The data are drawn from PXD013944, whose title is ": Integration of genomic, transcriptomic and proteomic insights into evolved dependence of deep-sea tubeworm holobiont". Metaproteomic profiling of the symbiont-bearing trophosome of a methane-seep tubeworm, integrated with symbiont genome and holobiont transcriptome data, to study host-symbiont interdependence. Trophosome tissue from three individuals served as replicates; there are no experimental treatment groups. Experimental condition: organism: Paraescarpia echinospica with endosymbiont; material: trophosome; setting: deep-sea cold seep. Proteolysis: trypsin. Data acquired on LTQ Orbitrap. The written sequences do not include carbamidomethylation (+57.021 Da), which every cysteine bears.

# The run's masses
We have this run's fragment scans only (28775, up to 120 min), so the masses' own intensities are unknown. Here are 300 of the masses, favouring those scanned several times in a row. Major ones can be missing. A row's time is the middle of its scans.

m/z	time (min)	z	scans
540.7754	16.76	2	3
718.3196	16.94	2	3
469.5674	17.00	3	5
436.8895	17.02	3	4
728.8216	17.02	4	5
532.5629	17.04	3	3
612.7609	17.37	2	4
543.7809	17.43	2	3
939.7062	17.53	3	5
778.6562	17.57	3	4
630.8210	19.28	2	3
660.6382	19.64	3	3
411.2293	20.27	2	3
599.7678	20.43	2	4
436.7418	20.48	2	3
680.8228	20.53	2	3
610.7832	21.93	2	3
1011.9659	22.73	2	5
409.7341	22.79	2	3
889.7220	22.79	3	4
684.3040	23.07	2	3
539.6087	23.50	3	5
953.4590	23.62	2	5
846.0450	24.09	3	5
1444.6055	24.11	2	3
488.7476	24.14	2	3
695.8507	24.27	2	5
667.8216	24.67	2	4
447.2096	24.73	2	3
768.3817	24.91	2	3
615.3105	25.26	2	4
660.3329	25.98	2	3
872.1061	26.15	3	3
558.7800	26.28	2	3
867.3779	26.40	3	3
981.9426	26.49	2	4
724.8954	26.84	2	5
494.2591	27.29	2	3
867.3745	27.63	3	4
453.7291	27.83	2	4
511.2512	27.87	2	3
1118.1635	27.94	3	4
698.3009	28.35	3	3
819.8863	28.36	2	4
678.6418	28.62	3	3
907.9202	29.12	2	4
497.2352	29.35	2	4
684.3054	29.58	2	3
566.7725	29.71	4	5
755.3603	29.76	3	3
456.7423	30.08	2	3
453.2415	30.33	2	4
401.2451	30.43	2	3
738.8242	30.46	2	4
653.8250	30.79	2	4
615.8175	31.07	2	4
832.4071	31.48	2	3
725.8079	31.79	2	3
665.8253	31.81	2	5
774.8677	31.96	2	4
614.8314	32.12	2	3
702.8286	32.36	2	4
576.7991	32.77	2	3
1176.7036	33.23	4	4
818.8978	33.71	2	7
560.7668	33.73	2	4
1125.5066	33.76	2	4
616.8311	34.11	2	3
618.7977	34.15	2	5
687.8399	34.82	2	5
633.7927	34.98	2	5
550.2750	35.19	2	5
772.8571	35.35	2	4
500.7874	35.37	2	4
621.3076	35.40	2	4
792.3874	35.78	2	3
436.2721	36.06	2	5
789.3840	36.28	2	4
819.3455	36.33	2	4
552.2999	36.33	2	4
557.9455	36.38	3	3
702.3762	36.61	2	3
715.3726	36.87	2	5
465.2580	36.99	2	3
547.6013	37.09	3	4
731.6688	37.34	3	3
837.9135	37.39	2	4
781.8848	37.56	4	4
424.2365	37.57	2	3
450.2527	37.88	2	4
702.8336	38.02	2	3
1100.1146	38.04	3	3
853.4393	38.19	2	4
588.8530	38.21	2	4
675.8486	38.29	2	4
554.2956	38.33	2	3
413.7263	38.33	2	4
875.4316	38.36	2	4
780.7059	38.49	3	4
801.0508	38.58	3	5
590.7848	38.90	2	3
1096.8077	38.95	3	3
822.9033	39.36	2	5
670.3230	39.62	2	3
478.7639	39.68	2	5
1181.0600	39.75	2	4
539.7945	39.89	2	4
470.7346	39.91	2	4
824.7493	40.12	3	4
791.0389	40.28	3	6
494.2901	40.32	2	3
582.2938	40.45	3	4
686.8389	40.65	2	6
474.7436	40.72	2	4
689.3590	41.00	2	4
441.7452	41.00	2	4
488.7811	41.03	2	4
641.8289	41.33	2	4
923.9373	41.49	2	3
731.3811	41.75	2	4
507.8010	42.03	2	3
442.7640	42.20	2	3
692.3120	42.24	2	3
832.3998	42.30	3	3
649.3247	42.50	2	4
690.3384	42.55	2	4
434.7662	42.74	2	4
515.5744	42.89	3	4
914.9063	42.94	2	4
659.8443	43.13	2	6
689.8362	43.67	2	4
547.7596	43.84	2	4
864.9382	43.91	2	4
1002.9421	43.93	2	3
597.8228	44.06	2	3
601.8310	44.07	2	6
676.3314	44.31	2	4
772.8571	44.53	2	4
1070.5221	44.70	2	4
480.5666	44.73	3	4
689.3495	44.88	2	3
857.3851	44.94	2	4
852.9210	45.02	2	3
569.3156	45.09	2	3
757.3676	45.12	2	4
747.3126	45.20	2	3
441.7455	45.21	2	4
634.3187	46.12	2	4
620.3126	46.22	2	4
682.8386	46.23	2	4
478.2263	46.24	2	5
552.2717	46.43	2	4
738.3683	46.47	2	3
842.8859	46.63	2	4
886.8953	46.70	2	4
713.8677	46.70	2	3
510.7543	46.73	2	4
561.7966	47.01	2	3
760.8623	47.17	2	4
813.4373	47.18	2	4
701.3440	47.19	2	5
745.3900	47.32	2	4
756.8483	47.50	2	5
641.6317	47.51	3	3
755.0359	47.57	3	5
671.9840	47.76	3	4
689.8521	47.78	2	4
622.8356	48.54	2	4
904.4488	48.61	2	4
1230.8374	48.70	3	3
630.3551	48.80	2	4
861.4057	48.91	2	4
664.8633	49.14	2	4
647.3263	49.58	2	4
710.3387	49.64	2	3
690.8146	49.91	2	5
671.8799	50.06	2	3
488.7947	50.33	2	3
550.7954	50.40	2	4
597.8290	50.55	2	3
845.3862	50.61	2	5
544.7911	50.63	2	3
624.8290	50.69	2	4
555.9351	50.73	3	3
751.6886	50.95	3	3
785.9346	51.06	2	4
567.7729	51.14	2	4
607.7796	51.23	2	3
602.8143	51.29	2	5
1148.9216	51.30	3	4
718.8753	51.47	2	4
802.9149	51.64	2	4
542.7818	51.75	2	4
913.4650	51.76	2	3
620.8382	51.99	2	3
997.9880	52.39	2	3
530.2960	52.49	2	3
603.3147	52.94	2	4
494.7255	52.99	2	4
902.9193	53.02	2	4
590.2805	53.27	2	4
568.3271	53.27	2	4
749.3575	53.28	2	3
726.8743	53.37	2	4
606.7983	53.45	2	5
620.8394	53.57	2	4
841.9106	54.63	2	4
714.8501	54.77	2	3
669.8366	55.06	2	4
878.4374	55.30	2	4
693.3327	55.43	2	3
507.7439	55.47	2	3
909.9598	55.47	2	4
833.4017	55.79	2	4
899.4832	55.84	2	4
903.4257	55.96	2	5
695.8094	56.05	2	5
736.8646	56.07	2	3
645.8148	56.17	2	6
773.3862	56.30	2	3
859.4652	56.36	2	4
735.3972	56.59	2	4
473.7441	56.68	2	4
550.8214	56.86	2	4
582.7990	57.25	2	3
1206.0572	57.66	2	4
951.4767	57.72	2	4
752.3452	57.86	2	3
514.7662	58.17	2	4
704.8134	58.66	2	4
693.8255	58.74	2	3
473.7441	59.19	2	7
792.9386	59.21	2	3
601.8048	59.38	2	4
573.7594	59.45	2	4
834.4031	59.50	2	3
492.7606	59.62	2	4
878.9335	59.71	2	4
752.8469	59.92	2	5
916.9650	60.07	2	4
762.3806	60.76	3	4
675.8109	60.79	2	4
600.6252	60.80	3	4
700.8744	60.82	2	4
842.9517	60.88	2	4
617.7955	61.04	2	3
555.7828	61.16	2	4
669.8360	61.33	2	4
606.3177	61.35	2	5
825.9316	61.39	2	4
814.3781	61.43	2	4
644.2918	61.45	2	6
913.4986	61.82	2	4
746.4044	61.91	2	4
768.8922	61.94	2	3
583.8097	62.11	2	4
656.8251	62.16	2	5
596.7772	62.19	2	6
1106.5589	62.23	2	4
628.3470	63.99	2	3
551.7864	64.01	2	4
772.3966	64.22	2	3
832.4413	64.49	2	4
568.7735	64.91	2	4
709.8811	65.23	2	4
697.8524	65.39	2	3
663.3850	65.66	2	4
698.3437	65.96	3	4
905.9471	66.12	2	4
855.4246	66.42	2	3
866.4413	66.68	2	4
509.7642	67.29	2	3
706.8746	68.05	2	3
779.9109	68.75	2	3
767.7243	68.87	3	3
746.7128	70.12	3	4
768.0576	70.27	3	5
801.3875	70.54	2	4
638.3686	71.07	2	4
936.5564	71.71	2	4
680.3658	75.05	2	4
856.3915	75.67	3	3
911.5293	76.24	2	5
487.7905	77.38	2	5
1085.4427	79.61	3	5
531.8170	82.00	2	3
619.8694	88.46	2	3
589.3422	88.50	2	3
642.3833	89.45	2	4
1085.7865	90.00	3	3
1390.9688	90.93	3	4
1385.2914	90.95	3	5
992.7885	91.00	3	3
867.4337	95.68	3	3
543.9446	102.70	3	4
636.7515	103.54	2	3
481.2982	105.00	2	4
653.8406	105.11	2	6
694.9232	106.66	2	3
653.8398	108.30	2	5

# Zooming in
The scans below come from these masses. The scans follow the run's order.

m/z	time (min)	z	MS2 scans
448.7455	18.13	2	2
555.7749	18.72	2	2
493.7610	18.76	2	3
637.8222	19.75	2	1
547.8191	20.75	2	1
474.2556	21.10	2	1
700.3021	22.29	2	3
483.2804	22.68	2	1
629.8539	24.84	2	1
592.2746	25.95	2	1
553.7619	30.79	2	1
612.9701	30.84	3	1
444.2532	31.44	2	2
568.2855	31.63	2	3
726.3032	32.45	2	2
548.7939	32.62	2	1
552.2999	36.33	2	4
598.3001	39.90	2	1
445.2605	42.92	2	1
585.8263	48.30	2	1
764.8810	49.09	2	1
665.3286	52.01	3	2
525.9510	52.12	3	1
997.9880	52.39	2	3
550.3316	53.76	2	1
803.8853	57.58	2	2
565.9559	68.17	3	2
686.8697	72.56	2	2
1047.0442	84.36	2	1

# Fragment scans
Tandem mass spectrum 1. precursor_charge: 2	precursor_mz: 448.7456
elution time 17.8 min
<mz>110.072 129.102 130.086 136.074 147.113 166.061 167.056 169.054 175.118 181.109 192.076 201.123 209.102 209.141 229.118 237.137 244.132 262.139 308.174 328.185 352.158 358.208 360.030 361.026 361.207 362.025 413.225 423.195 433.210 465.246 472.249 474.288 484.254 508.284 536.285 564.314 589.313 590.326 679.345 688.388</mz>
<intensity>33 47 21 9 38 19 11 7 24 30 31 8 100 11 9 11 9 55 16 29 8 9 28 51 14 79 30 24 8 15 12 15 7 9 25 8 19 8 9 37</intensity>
Call: AHVDLVDK
Chance of being right: 99%
Other contenders: nothing close
Interpreted peaks: 147.113 y1, 262.139 y2, 361.207 y3, 474.288 y4, 589.313 y5, 688.388 y6, 413.225 y7++, 209.102 b2, 308.174 b3, 423.195 b4, 536.285 b5, 129.102 y1-H2O, 130.086 y1-NH3, 244.132 y2-H2O, 181.109 a2, 508.284 a5, 201.123 internal-DL-CO, 229.118 internal-DL, 328.185 internal-VDL, 352.158 internal-HVD, 465.246 internal-HVDL, 110.072 immonium H

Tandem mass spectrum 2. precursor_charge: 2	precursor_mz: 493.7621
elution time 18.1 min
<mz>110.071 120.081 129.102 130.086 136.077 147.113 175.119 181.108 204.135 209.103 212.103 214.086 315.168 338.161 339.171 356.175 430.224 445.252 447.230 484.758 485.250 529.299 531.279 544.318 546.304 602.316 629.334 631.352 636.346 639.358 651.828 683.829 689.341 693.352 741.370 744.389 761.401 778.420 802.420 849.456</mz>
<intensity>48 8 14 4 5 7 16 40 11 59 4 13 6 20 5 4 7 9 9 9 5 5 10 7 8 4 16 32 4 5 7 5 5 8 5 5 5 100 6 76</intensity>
Call: HAFSVAQAR
Chance of being right: 99%
Other contenders: nothing close
Interpreted peaks: 175.119 y1, 445.252 y4, 544.318 y5, 631.352 y6, 778.420 y7, 849.456 y8, 209.103 b2, 356.175 b3, 741.370 b7, 761.401 y7-NH3, 338.161 b3-H2O, 181.108 a2, 484.758 parent-H2O++, 485.250 parent-NH3++, 110.071 immonium H, 120.081 immonium F

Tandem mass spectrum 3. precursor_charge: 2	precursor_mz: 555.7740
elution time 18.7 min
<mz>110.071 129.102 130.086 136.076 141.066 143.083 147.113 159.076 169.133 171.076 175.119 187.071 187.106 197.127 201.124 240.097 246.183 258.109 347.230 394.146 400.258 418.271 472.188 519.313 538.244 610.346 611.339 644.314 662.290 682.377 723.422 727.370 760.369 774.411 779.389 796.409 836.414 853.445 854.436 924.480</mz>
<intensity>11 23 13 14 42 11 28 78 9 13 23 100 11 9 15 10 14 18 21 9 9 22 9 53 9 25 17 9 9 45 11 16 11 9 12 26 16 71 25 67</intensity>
Call: GEAGNYTATVK
Chance of being right: 99%
Other contenders: nothing close
Interpreted peaks: 147.113 y1, 246.183 y2, 347.230 y3, 418.271 y4, 519.313 y5, 682.377 y6, 796.409 y7, 853.445 y8, 924.480 y9, 187.071 b2, 258.109 b3, 129.102 y1-H2O, 130.086 y1-NH3, 400.258 y4-H2O, 779.389 y7-NH3, 836.414 y8-NH3, 240.097 b3-H2O, 159.076 a2, 201.124 internal-TV, 136.076 immonium Y

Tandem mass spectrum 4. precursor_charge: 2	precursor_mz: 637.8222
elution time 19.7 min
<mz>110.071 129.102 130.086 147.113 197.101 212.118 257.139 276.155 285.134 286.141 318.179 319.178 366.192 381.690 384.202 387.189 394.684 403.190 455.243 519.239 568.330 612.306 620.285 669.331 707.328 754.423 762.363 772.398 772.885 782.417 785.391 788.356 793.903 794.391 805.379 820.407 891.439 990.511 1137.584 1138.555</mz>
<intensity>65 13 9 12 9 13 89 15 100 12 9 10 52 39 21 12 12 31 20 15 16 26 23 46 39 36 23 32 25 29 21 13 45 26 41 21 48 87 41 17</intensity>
Call: HFVAISTNEEK
Chance of being right: 99%
Other contenders: nothing close
Interpreted peaks: 147.113 y1, 276.155 y2, 519.239 y4, 620.285 y5, 707.328 y6, 820.407 y7, 891.439 y8, 990.511 y9, 1137.584 y10, 285.134 b2, 384.202 b3, 455.243 b4, 568.330 b5, 129.102 y1-H2O, 130.086 y1-NH3, 387.189 y3-H2O, 366.192 b3-H2O, 319.178 b6-H2O++, 257.139 a2, 318.179 internal-FVA, 110.071 immonium H

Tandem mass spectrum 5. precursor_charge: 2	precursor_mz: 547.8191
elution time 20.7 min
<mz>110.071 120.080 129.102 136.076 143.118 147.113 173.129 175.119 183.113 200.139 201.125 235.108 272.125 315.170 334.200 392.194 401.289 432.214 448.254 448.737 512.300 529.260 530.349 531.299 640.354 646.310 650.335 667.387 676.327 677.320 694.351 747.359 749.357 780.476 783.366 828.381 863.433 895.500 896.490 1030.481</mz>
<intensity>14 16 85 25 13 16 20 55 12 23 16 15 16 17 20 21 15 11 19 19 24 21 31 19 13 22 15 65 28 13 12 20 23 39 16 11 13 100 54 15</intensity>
Call: AKDLHELLR
Chance of being right: 99%
Other contenders: nothing close
Interpreted peaks: 175.119 y1, 401.289 y3, 667.387 y5, 334.200 y5++, 780.476 y6, 895.500 y7, 448.254 y7++, 512.300 y8++, 200.139 b2, 315.170 b3, 694.351 b6, 183.113 b2-NH3, 677.320 b6-NH3, 110.071 immonium H

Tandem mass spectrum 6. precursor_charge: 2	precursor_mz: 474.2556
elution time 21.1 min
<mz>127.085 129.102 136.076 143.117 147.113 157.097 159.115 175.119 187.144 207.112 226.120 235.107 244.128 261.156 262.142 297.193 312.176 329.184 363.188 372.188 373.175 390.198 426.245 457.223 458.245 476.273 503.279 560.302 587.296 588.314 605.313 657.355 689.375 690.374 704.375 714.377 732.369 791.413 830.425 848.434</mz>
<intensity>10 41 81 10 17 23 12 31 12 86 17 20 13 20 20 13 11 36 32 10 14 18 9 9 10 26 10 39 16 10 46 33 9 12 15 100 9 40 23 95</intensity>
Call: VGSVELTDK
Chance of being right: 99%
Other contenders: nothing close
Interpreted peaks: 147.113 y1, 262.142 y2, 363.188 y3, 476.273 y4, 605.313 y5, 704.375 y6, 791.413 y7, 848.434 y8, 157.097 b2, 244.128 b3, 587.296 y5-H2O, 830.425 y8-H2O, 226.120 b3-H2O, 129.102 a2

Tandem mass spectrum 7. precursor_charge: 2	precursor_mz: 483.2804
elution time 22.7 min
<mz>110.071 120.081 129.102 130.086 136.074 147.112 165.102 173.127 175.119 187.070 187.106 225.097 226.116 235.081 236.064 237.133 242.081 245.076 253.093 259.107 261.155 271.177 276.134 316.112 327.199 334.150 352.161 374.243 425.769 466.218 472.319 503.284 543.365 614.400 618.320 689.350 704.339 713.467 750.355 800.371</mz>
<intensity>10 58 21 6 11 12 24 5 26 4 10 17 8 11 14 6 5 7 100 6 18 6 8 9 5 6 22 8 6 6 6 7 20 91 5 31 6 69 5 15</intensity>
Call: DHVAAAILR
Chance of being right: 99%
Other contenders: nothing close
Interpreted peaks: 175.119 y1, 472.319 y4, 543.365 y5, 614.400 y6, 713.467 y7, 425.769 y8++, 253.093 b2, 352.161 b3, 271.177 y2-NH3, 235.081 b2-H2O, 334.150 b3-H2O, 225.097 a2, 237.133 internal-HV, 110.071 immonium H

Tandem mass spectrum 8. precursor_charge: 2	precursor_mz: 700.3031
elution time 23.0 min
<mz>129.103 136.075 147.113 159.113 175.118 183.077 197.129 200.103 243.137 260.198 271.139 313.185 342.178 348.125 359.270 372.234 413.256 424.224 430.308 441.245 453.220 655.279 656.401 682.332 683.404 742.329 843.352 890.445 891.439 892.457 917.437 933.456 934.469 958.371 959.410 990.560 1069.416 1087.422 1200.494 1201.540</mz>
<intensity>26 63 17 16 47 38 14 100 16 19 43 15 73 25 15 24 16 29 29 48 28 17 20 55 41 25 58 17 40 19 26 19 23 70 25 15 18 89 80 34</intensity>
Call: AQIEDTSSDYDR
Chance of being right: 99%
Other contenders: nothing close
Interpreted peaks: 175.118 y1, 655.279 y5, 843.352 y7, 958.371 y8, 1087.422 y9, 1200.494 y10, 200.103 b2, 313.185 b3, 1069.416 y9-H2O, 183.077 b2-NH3, 424.224 b4-H2O, 136.075 immonium Y

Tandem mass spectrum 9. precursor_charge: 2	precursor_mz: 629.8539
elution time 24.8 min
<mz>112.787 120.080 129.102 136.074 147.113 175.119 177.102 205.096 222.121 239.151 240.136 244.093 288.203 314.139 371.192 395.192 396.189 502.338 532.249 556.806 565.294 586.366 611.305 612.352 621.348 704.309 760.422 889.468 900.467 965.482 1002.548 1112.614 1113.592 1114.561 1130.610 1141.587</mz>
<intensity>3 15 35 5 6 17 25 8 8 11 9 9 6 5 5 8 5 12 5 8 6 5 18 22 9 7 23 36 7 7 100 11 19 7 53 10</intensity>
Call: KQLEEETLLR
Chance of being right: 99%
Other contenders: nothing close
Interpreted peaks: 175.119 y1, 288.203 y2, 502.338 y4, 760.422 y6, 889.468 y7, 1002.548 y8, 1130.610 y9, 1113.592 y9-NH3, 556.806 y9-H2O++, 239.151 b2-H2O, 240.136 b2-NH3, 611.305 b5-NH3, 621.348 parent-NH3++, 371.192 internal-QLE

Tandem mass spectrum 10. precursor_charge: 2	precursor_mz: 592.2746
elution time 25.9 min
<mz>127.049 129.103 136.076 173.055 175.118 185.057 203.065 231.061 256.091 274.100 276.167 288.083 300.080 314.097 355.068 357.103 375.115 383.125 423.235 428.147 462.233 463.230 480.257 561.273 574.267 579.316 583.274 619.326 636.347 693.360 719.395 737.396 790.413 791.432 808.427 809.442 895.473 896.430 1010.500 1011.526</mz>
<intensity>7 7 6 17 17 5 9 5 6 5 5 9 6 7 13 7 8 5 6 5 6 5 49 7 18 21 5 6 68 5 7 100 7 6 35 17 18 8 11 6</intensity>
Call: GDDSATGVGFTR at M+1
Chance of being right: 99%
Other contenders: nothing close
Interpreted peaks: 175.118 y1, 276.167 y2, 423.235 y3, 480.257 y4, 636.347 y6, 737.396 y7, 808.427 y8, 895.473 y9, 1010.500 y10, 173.055 b2, 288.083 b3, 375.115 b4, 463.230 y4-NH3, 619.326 y6-NH3, 790.413 y8-H2O, 357.103 b4-H2O, 428.147 b5-H2O, 185.057 internal-DS-H2O, 203.065 internal-DS, 231.061 internal-DD

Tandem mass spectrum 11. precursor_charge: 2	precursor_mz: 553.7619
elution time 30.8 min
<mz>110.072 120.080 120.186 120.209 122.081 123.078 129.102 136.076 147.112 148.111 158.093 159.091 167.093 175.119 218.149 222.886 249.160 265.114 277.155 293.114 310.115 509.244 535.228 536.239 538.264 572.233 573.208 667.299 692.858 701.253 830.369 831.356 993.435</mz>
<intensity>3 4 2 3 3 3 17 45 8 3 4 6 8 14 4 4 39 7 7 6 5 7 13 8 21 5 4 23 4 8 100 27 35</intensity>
Call: IYYEYAER
Chance of being right: 99%
Other contenders: nothing close
Interpreted peaks: 175.119 y1, 538.264 y4, 667.299 y5, 830.369 y6, 993.435 y7, 277.155 b2, 158.093 y1-NH3, 249.160 a2, 293.114 internal-YE, 136.076 immonium Y

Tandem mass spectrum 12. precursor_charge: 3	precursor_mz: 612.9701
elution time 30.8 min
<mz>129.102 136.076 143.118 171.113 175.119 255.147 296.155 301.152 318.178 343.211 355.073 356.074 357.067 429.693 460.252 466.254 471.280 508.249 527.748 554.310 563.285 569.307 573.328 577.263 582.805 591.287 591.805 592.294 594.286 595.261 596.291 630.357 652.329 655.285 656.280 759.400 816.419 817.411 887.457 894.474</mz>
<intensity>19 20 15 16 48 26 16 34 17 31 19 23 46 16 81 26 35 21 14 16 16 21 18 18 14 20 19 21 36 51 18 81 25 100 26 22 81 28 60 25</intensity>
Call: ALEHGM(+15.99)PPTAGEGIGIDR
Chance of being right: 99%
Other contenders: nothing close
Interpreted peaks: 175.119 y1, 460.252 y4, 573.328 y5, 630.357 y6, 759.400 y7, 816.419 y8, 887.457 y9, 591.805 y12++, 508.249 b5, 655.285 b6, 582.805 y12-H2O++, 296.155 b3-H2O, 591.287 b6-CH4SO, 595.261 b12-H2O++, 143.118 internal-GI-CO, 171.113 internal-GI

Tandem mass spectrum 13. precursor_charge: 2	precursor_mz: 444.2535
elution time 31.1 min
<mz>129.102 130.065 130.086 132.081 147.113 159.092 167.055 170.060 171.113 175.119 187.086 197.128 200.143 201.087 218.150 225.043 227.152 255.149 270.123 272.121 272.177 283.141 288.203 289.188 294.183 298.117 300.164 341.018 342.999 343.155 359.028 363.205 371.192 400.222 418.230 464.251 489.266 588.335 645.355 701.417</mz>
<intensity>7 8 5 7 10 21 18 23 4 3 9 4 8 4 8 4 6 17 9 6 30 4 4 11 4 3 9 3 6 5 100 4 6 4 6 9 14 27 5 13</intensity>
Call: WIVAEAAK
Chance of being right: 99%
Other contenders: nothing close
Interpreted peaks: 147.113 y1, 218.150 y2, 289.188 y3, 418.230 y4, 489.266 y5, 588.335 y6, 701.417 y7, 129.102 y1-H2O, 130.086 y1-NH3, 400.222 y4-H2O, 272.177 a2, 371.192 internal-VAEA, 159.092 immonium W

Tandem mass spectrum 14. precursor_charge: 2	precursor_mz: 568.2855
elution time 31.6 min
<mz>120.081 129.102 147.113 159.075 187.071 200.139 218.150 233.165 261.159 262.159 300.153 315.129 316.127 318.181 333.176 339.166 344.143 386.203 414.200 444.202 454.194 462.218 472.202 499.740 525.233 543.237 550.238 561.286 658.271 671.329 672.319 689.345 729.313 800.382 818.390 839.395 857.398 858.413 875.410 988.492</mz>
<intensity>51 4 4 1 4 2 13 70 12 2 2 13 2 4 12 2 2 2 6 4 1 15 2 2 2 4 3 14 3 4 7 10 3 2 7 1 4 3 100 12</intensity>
Call: FLGEQVEN(+0.98)AK
Chance of being right: 99%
Other contenders: nothing close
Interpreted peaks: 147.113 y1, 218.150 y2, 333.176 y3, 462.218 y4, 561.286 y5, 689.345 y6, 818.390 y7, 875.410 y8, 988.492 y9, 261.159 b2, 318.181 b3, 129.102 y1-H2O, 200.139 y2-H2O, 671.329 y6-H2O, 672.319 y6-NH3, 800.382 y7-H2O, 857.398 y8-H2O, 233.165 a2, 159.075 internal-GE-CO, 187.071 internal-GE, 300.153 internal-LGE, 315.129 internal-GEQ, 344.143 internal-VEN(+0.98), 414.200 internal-GEQV, 472.202 internal-QVEN(+0.98), 120.081 immonium F

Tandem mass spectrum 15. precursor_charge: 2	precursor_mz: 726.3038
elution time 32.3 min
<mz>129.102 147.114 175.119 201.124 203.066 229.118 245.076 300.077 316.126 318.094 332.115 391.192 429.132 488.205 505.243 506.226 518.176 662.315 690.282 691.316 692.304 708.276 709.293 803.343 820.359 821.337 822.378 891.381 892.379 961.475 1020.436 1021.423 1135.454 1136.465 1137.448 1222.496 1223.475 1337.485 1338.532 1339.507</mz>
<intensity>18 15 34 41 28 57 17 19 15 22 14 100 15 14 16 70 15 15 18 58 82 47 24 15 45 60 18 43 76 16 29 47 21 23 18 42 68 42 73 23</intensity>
Call: IDSDEAEWN(+0.98)SER
Chance of being right: 75%
Other contenders: IDSDEAEWNSER at M+1 (prob. 10%)
A deamidated peptide is hard to tell from a heavier isotope of the unmodified one.
Interpreted peaks, taking the likeliest candidate: 175.119 y1, 391.192 y3, 506.226 y4, 692.304 y5, 821.337 y6, 892.379 y7, 1021.423 y8, 1136.465 y9, 1223.475 y10, 1338.532 y11, 229.118 b2, 488.205 y4-H2O, 803.343 y6-H2O, 201.124 a2, 203.066 internal-DS, 245.076 internal-DE, 318.094 internal-DSD

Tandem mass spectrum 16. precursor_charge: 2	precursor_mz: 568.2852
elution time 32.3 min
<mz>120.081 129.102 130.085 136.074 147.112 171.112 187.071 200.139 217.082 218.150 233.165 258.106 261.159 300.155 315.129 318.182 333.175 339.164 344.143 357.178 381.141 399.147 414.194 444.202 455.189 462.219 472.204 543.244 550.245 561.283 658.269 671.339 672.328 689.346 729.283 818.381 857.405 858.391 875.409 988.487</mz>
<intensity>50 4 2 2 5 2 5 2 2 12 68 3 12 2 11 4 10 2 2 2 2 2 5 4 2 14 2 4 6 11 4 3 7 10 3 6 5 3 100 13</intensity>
Same precursor as scan 14. Recurring here: that scan's y2, y3, y4, y5, y6, y7, y8 and y9.
Call: FLGEQVEN(+0.98)AK
Chance of being right: 99%
Other contenders: nothing close
Interpreted peaks: 147.112 y1, 218.150 y2, 333.175 y3, 462.219 y4, 561.283 y5, 689.346 y6, 818.381 y7, 875.409 y8, 988.487 y9, 261.159 b2, 318.182 b3, 129.102 y1-H2O, 130.085 y1-NH3, 200.139 y2-H2O, 444.202 y4-H2O, 671.339 y6-H2O, 672.328 y6-NH3, 857.405 y8-H2O, 858.391 y8-NH3, 233.165 a2, 171.112 internal-LG, 187.071 internal-GE, 258.106 internal-EQ, 300.155 internal-LGE, 315.129 internal-GEQ, 339.164 internal-EQV-H2O, 344.143 internal-VEN(+0.98), 357.178 internal-EQV, 414.194 internal-GEQV, 472.204 internal-QVEN(+0.98), 120.081 immonium F

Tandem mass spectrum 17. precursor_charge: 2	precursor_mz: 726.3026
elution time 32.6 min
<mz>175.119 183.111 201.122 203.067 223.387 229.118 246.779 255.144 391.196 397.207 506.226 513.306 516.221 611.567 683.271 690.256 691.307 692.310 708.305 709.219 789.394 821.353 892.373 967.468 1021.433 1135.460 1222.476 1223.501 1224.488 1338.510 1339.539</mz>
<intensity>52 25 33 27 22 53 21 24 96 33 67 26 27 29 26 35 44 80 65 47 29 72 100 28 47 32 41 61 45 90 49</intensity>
Call: IDSDEAEWN(+0.98)SER
Chance of being right: 99%
Other contenders: nothing close
Interpreted peaks: 175.119 y1, 391.196 y3, 506.226 y4, 692.310 y5, 821.353 y6, 892.373 y7, 1021.433 y8, 1223.501 y10, 1338.510 y11, 229.118 b2, 201.122 a2, 203.067 internal-DS

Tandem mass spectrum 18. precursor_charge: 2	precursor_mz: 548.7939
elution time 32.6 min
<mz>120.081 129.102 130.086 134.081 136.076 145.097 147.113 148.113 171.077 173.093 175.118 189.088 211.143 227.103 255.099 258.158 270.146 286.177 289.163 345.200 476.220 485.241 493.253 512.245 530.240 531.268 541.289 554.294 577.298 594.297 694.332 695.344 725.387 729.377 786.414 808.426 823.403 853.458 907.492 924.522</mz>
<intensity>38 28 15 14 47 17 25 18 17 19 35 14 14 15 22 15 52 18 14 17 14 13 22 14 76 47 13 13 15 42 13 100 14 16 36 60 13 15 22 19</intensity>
Call: STVITTGGFGR at M+1
Chance of being right: 99%
Other contenders: nothing close
Interpreted peaks: 175.118 y1, 493.253 y5, 594.297 y6, 695.344 y7, 808.426 y8, 907.492 y9, 189.088 b2, 476.220 y5-NH3, 171.077 b2-H2O, 270.146 b3-H2O, 120.081 immonium F

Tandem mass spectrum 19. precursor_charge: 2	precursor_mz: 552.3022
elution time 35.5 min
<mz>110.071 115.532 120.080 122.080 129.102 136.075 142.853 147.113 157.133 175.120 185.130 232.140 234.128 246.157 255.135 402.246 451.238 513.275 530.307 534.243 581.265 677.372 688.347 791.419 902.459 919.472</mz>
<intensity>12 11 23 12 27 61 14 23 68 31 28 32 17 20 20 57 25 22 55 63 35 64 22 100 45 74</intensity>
Call: ALQNFQGIGR
Chance of being right: 99%
Other contenders: nothing close
Interpreted peaks: 175.120 y1, 232.140 y2, 402.246 y4, 530.307 y5, 677.372 y6, 791.419 y7, 919.472 y8, 185.130 b2, 513.275 y5-NH3, 902.459 y8-NH3, 157.133 a2, 120.080 immonium F

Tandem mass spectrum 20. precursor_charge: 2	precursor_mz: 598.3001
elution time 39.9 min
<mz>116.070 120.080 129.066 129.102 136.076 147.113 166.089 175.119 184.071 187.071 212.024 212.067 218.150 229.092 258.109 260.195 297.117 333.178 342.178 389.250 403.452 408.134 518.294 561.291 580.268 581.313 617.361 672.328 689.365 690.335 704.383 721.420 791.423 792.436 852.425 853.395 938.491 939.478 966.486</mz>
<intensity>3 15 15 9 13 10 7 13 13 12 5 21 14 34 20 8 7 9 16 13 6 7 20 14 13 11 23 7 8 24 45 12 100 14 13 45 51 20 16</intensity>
Call: AGEFSSVELTR
Chance of being right: 99%
Other contenders: nothing close
Interpreted peaks: 175.119 y1, 389.250 y3, 518.294 y4, 617.361 y5, 791.423 y7, 938.491 y8, 129.066 b2, 258.109 b3, 187.071 internal-GE, 120.080 immonium F

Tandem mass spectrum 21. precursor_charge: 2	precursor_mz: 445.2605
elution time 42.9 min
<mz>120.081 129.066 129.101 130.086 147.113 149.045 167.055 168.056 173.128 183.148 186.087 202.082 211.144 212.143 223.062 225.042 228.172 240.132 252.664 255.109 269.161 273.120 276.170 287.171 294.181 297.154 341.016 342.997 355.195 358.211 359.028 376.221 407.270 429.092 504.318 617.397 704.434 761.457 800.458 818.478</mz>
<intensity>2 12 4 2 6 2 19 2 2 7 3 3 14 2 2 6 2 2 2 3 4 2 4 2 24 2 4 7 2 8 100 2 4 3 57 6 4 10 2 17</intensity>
Call: AGGSLPLFK
Chance of being right: 99%
Other contenders: nothing close
Interpreted peaks: 147.113 y1, 294.181 y2, 407.270 y3, 504.318 y4, 252.664 y4++, 617.397 y5, 704.434 y6, 761.457 y7, 818.478 y8, 129.066 b2, 186.087 b3, 273.120 b4, 129.101 y1-H2O, 130.086 y1-NH3, 276.170 y2-H2O, 800.458 y8-H2O, 255.109 b4-H2O, 183.148 internal-LP-CO, 202.082 internal-GGS, 211.144 internal-LP, 355.195 internal-GSLP, 358.211 internal-PLF, 120.081 immonium F

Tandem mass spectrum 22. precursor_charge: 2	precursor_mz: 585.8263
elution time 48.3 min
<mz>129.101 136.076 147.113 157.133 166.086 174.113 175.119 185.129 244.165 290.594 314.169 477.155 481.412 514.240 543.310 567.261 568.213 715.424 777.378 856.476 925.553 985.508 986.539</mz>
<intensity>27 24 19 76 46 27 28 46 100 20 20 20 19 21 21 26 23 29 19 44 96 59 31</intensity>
Call: ALEAELLADPK at M+1
Chance of being right: 99%
Other contenders: nothing close
Interpreted peaks: 147.113 y1, 244.165 y2, 543.310 y5, 856.476 y8, 985.508 y9, 185.129 b2, 314.169 b3, 514.240 b5, 129.101 y1-H2O, 157.133 a2

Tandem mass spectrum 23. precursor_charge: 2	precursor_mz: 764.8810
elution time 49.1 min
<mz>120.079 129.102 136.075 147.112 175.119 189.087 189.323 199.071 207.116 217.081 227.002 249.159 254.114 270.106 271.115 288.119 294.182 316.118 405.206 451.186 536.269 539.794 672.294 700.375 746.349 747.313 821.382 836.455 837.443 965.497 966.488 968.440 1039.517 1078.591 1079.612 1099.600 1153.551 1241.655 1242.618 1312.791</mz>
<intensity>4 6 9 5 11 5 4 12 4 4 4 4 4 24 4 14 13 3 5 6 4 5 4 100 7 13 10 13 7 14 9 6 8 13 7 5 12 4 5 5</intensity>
Call: DTAYLEGKDLEFK
Chance of being right: 99%
Other contenders: nothing close
Interpreted peaks: 147.112 y1, 294.182 y2, 836.455 y7, 965.497 y8, 1078.591 y9, 539.794 y9++, 1241.655 y10, 217.081 b2, 288.119 b3, 451.186 b4, 129.102 y1-H2O, 405.206 y3-H2O, 199.071 b2-H2O, 270.106 b3-H2O, 189.087 a2, 120.079 immonium F, 136.075 immonium Y

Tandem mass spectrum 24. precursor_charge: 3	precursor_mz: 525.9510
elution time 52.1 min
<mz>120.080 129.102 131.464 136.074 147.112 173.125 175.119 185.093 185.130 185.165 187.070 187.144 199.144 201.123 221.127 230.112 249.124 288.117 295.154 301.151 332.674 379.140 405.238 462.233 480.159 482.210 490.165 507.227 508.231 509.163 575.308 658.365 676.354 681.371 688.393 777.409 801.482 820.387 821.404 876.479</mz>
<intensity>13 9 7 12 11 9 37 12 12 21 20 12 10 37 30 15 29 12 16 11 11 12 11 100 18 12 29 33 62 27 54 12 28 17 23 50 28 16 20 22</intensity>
Call: GETQALVVTTLGTER at M+1
Chance of being right: 99%
Other contenders: nothing close
Interpreted peaks: 175.119 y1, 462.233 y4, 575.308 y5, 676.354 y6, 777.409 y7, 876.479 y8, 187.070 b2, 288.117 b3, 301.151 internal-TQA

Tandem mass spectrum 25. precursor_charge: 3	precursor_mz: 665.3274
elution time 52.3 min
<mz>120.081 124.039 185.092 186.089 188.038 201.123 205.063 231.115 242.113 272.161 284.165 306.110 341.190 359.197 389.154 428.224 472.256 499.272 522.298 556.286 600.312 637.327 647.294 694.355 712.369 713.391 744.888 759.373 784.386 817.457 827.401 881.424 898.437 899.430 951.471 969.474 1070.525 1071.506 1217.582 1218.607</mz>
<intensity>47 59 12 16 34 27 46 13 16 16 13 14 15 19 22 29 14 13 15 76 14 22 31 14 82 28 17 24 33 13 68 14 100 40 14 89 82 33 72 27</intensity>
Call: GM(+15.99)TTVTGLFTAADGVGASGHK
Chance of being right: 99%
Other contenders: nothing close
Interpreted peaks: 341.190 y3, 428.224 y4, 499.272 y5, 556.286 y6, 712.369 y8, 827.401 y9, 898.437 y10, 969.474 y11, 1070.525 y12, 1217.582 y13, 694.355 y15++, 744.888 y16++, 205.063 b2, 306.110 b3, 881.424 y10-NH3, 951.471 y11-H2O, 242.113 b3-CH4SO, 389.154 b4-H2O, 759.373 b8-H2O, 1218.607 b13-CH4SO, 201.123 internal-TV, 272.161 internal-TGL, 120.081 immonium F

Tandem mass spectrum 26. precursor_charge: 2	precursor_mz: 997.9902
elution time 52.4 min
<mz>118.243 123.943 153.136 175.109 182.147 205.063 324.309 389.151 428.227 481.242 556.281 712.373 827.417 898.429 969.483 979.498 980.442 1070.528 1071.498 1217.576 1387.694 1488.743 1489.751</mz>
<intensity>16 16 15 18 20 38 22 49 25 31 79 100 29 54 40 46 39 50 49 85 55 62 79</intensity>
Call: GM(+15.99)TTVTGLFTAADGVGASGHK at M+1
Chance of being right: 99%
Other contenders: nothing close
Interpreted peaks: 428.227 y4, 556.281 y6, 712.373 y8, 898.429 y10, 969.483 y11, 1070.528 y12, 1217.576 y13, 1387.694 y15, 1488.743 y16, 205.063 b2, 389.151 b4-H2O, 1489.751 y16 iso1

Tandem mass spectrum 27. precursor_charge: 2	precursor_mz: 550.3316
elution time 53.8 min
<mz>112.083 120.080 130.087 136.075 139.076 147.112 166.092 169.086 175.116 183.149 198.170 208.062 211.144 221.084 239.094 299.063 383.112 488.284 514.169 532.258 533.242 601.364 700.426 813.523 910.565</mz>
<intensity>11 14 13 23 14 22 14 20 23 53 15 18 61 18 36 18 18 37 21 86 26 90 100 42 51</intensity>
Call: STPLVLAIER at M+1
Chance of being right: 99%
Other contenders: nothing close
Interpreted peaks: 175.116 y1, 488.284 y4, 601.364 y5, 700.426 y6, 813.523 y7, 910.565 y8, 183.149 internal-PL-CO, 211.144 internal-PL

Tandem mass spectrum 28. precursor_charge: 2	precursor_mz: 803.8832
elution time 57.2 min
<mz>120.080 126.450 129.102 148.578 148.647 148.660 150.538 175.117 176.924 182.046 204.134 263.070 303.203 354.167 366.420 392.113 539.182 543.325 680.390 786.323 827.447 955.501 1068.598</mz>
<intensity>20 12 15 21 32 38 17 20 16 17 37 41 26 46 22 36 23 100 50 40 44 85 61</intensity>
Call: DM(+15.99)EFIQFHPTGLR
Chance of being right: 90%
Other contenders: nothing close
Interpreted peaks: 175.117 y1, 543.325 y5, 680.390 y6, 827.447 y7, 955.501 y8, 1068.598 y9, 263.070 b2, 392.113 b3, 539.182 b4, 120.080 immonium F

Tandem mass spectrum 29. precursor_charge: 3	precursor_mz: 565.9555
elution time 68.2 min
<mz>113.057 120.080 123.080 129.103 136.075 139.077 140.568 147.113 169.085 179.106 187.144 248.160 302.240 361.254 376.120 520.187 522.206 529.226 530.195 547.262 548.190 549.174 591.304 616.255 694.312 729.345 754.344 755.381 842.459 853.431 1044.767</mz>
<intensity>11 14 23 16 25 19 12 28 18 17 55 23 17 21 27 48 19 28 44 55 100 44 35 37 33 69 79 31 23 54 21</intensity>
Call: DKGEDALIVYDDLTK at M+1
Chance of being right: 90%
Other contenders: nothing close
Interpreted peaks: 147.113 y1, 248.160 y2, 591.304 y5, 853.431 y7, 616.255 b6, 729.345 b7, 129.103 y1-H2O, 136.075 immonium Y

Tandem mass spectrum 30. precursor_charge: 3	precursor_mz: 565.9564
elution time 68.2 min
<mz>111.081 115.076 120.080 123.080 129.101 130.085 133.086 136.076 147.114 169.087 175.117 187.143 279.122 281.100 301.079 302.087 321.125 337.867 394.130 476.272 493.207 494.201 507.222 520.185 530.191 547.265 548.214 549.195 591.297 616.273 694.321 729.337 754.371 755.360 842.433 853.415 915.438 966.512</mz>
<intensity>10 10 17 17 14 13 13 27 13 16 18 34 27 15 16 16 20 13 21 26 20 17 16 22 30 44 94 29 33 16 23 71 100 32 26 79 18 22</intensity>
Call: DKGEDALIVYDDLTK at M+1
Chance of being right: 90%
Other contenders: nothing close
Interpreted peaks: 147.114 y1, 476.272 y4, 591.297 y5, 754.371 y6, 853.415 y7, 966.512 y8, 729.337 b7, 842.433 b8, 129.101 y1-H2O, 130.085 y1-NH3, 136.076 immonium Y

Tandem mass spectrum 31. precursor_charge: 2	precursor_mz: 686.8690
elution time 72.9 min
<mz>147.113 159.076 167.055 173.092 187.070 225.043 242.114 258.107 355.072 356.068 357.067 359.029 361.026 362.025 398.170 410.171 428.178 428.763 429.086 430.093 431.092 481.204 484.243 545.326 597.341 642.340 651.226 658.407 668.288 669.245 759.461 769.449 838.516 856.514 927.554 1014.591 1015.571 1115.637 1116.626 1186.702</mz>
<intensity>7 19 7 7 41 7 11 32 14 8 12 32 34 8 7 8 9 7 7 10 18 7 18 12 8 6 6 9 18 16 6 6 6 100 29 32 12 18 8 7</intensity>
Call: DAATSAPTLGDLLK
Chance of being right: 99%
Other contenders: nothing close
Interpreted peaks: 147.113 y1, 545.326 y5, 658.407 y6, 759.461 y7, 856.514 y8, 428.763 y8++, 927.554 y9, 1014.591 y10, 1115.637 y11, 187.070 b2, 258.107 b3, 838.516 y8-H2O, 428.178 b5-H2O, 159.076 a2, 173.092 internal-AT, 484.243 internal-PTLGD

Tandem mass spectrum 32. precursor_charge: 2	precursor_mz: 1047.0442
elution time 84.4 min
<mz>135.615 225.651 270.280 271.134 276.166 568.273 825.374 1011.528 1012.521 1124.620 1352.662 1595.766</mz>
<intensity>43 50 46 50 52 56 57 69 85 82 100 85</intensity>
Call: IGGGVLGWNNISVTGVYETR at M+1
Chance of being right: 80%
Other contenders: nothing close
Interpreted peaks: 276.166 y2, 568.273 y4, 1011.528 y9, 1352.662 y12, 1595.766 y14

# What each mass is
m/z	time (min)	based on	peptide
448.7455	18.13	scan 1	AHVDLVDK
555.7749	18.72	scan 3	GEAGNYTATVK
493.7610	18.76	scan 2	HAFSVAQAR
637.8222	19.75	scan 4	HFVAISTNEEK
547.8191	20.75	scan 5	AKDLHELLR
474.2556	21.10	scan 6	VGSVELTDK
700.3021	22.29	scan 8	AQIEDTSSDYDR
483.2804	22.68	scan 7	DHVAAAILR
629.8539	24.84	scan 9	KQLEEETLLR
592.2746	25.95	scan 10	GDDSATGVGFTR at M+1
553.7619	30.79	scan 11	IYYEYAER
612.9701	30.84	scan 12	ALEHGM(+15.99)PPTAGEGIGIDR
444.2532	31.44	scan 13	WIVAEAAK
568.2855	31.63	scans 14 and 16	FLGEQVEN(+0.98)AK
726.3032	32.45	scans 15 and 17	IDSDEAEWN(+0.98)SER
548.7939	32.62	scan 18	STVITTGGFGR at M+1
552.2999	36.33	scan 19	ALQNFQGIGR
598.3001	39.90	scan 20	AGEFSSVELTR
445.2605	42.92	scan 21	AGGSLPLFK
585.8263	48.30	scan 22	ALEAELLADPK at M+1
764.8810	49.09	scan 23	DTAYLEGKDLEFK
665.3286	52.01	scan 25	GM(+15.99)TTVTGLFTAADGVGASGHK
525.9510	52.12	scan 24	GETQALVVTTLGTER at M+1
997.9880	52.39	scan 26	GM(+15.99)TTVTGLFTAADGVGASGHK at M+1
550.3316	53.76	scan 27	STPLVLAIER at M+1
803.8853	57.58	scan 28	DM(+15.99)EFIQFHPTGLR
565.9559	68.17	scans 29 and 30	DKGEDALIVYDDLTK at M+1
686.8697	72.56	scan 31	DAATSAPTLGDLLK
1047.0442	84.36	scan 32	IGGGVLGWNNISVTGVYETR at M+1 (uncertain)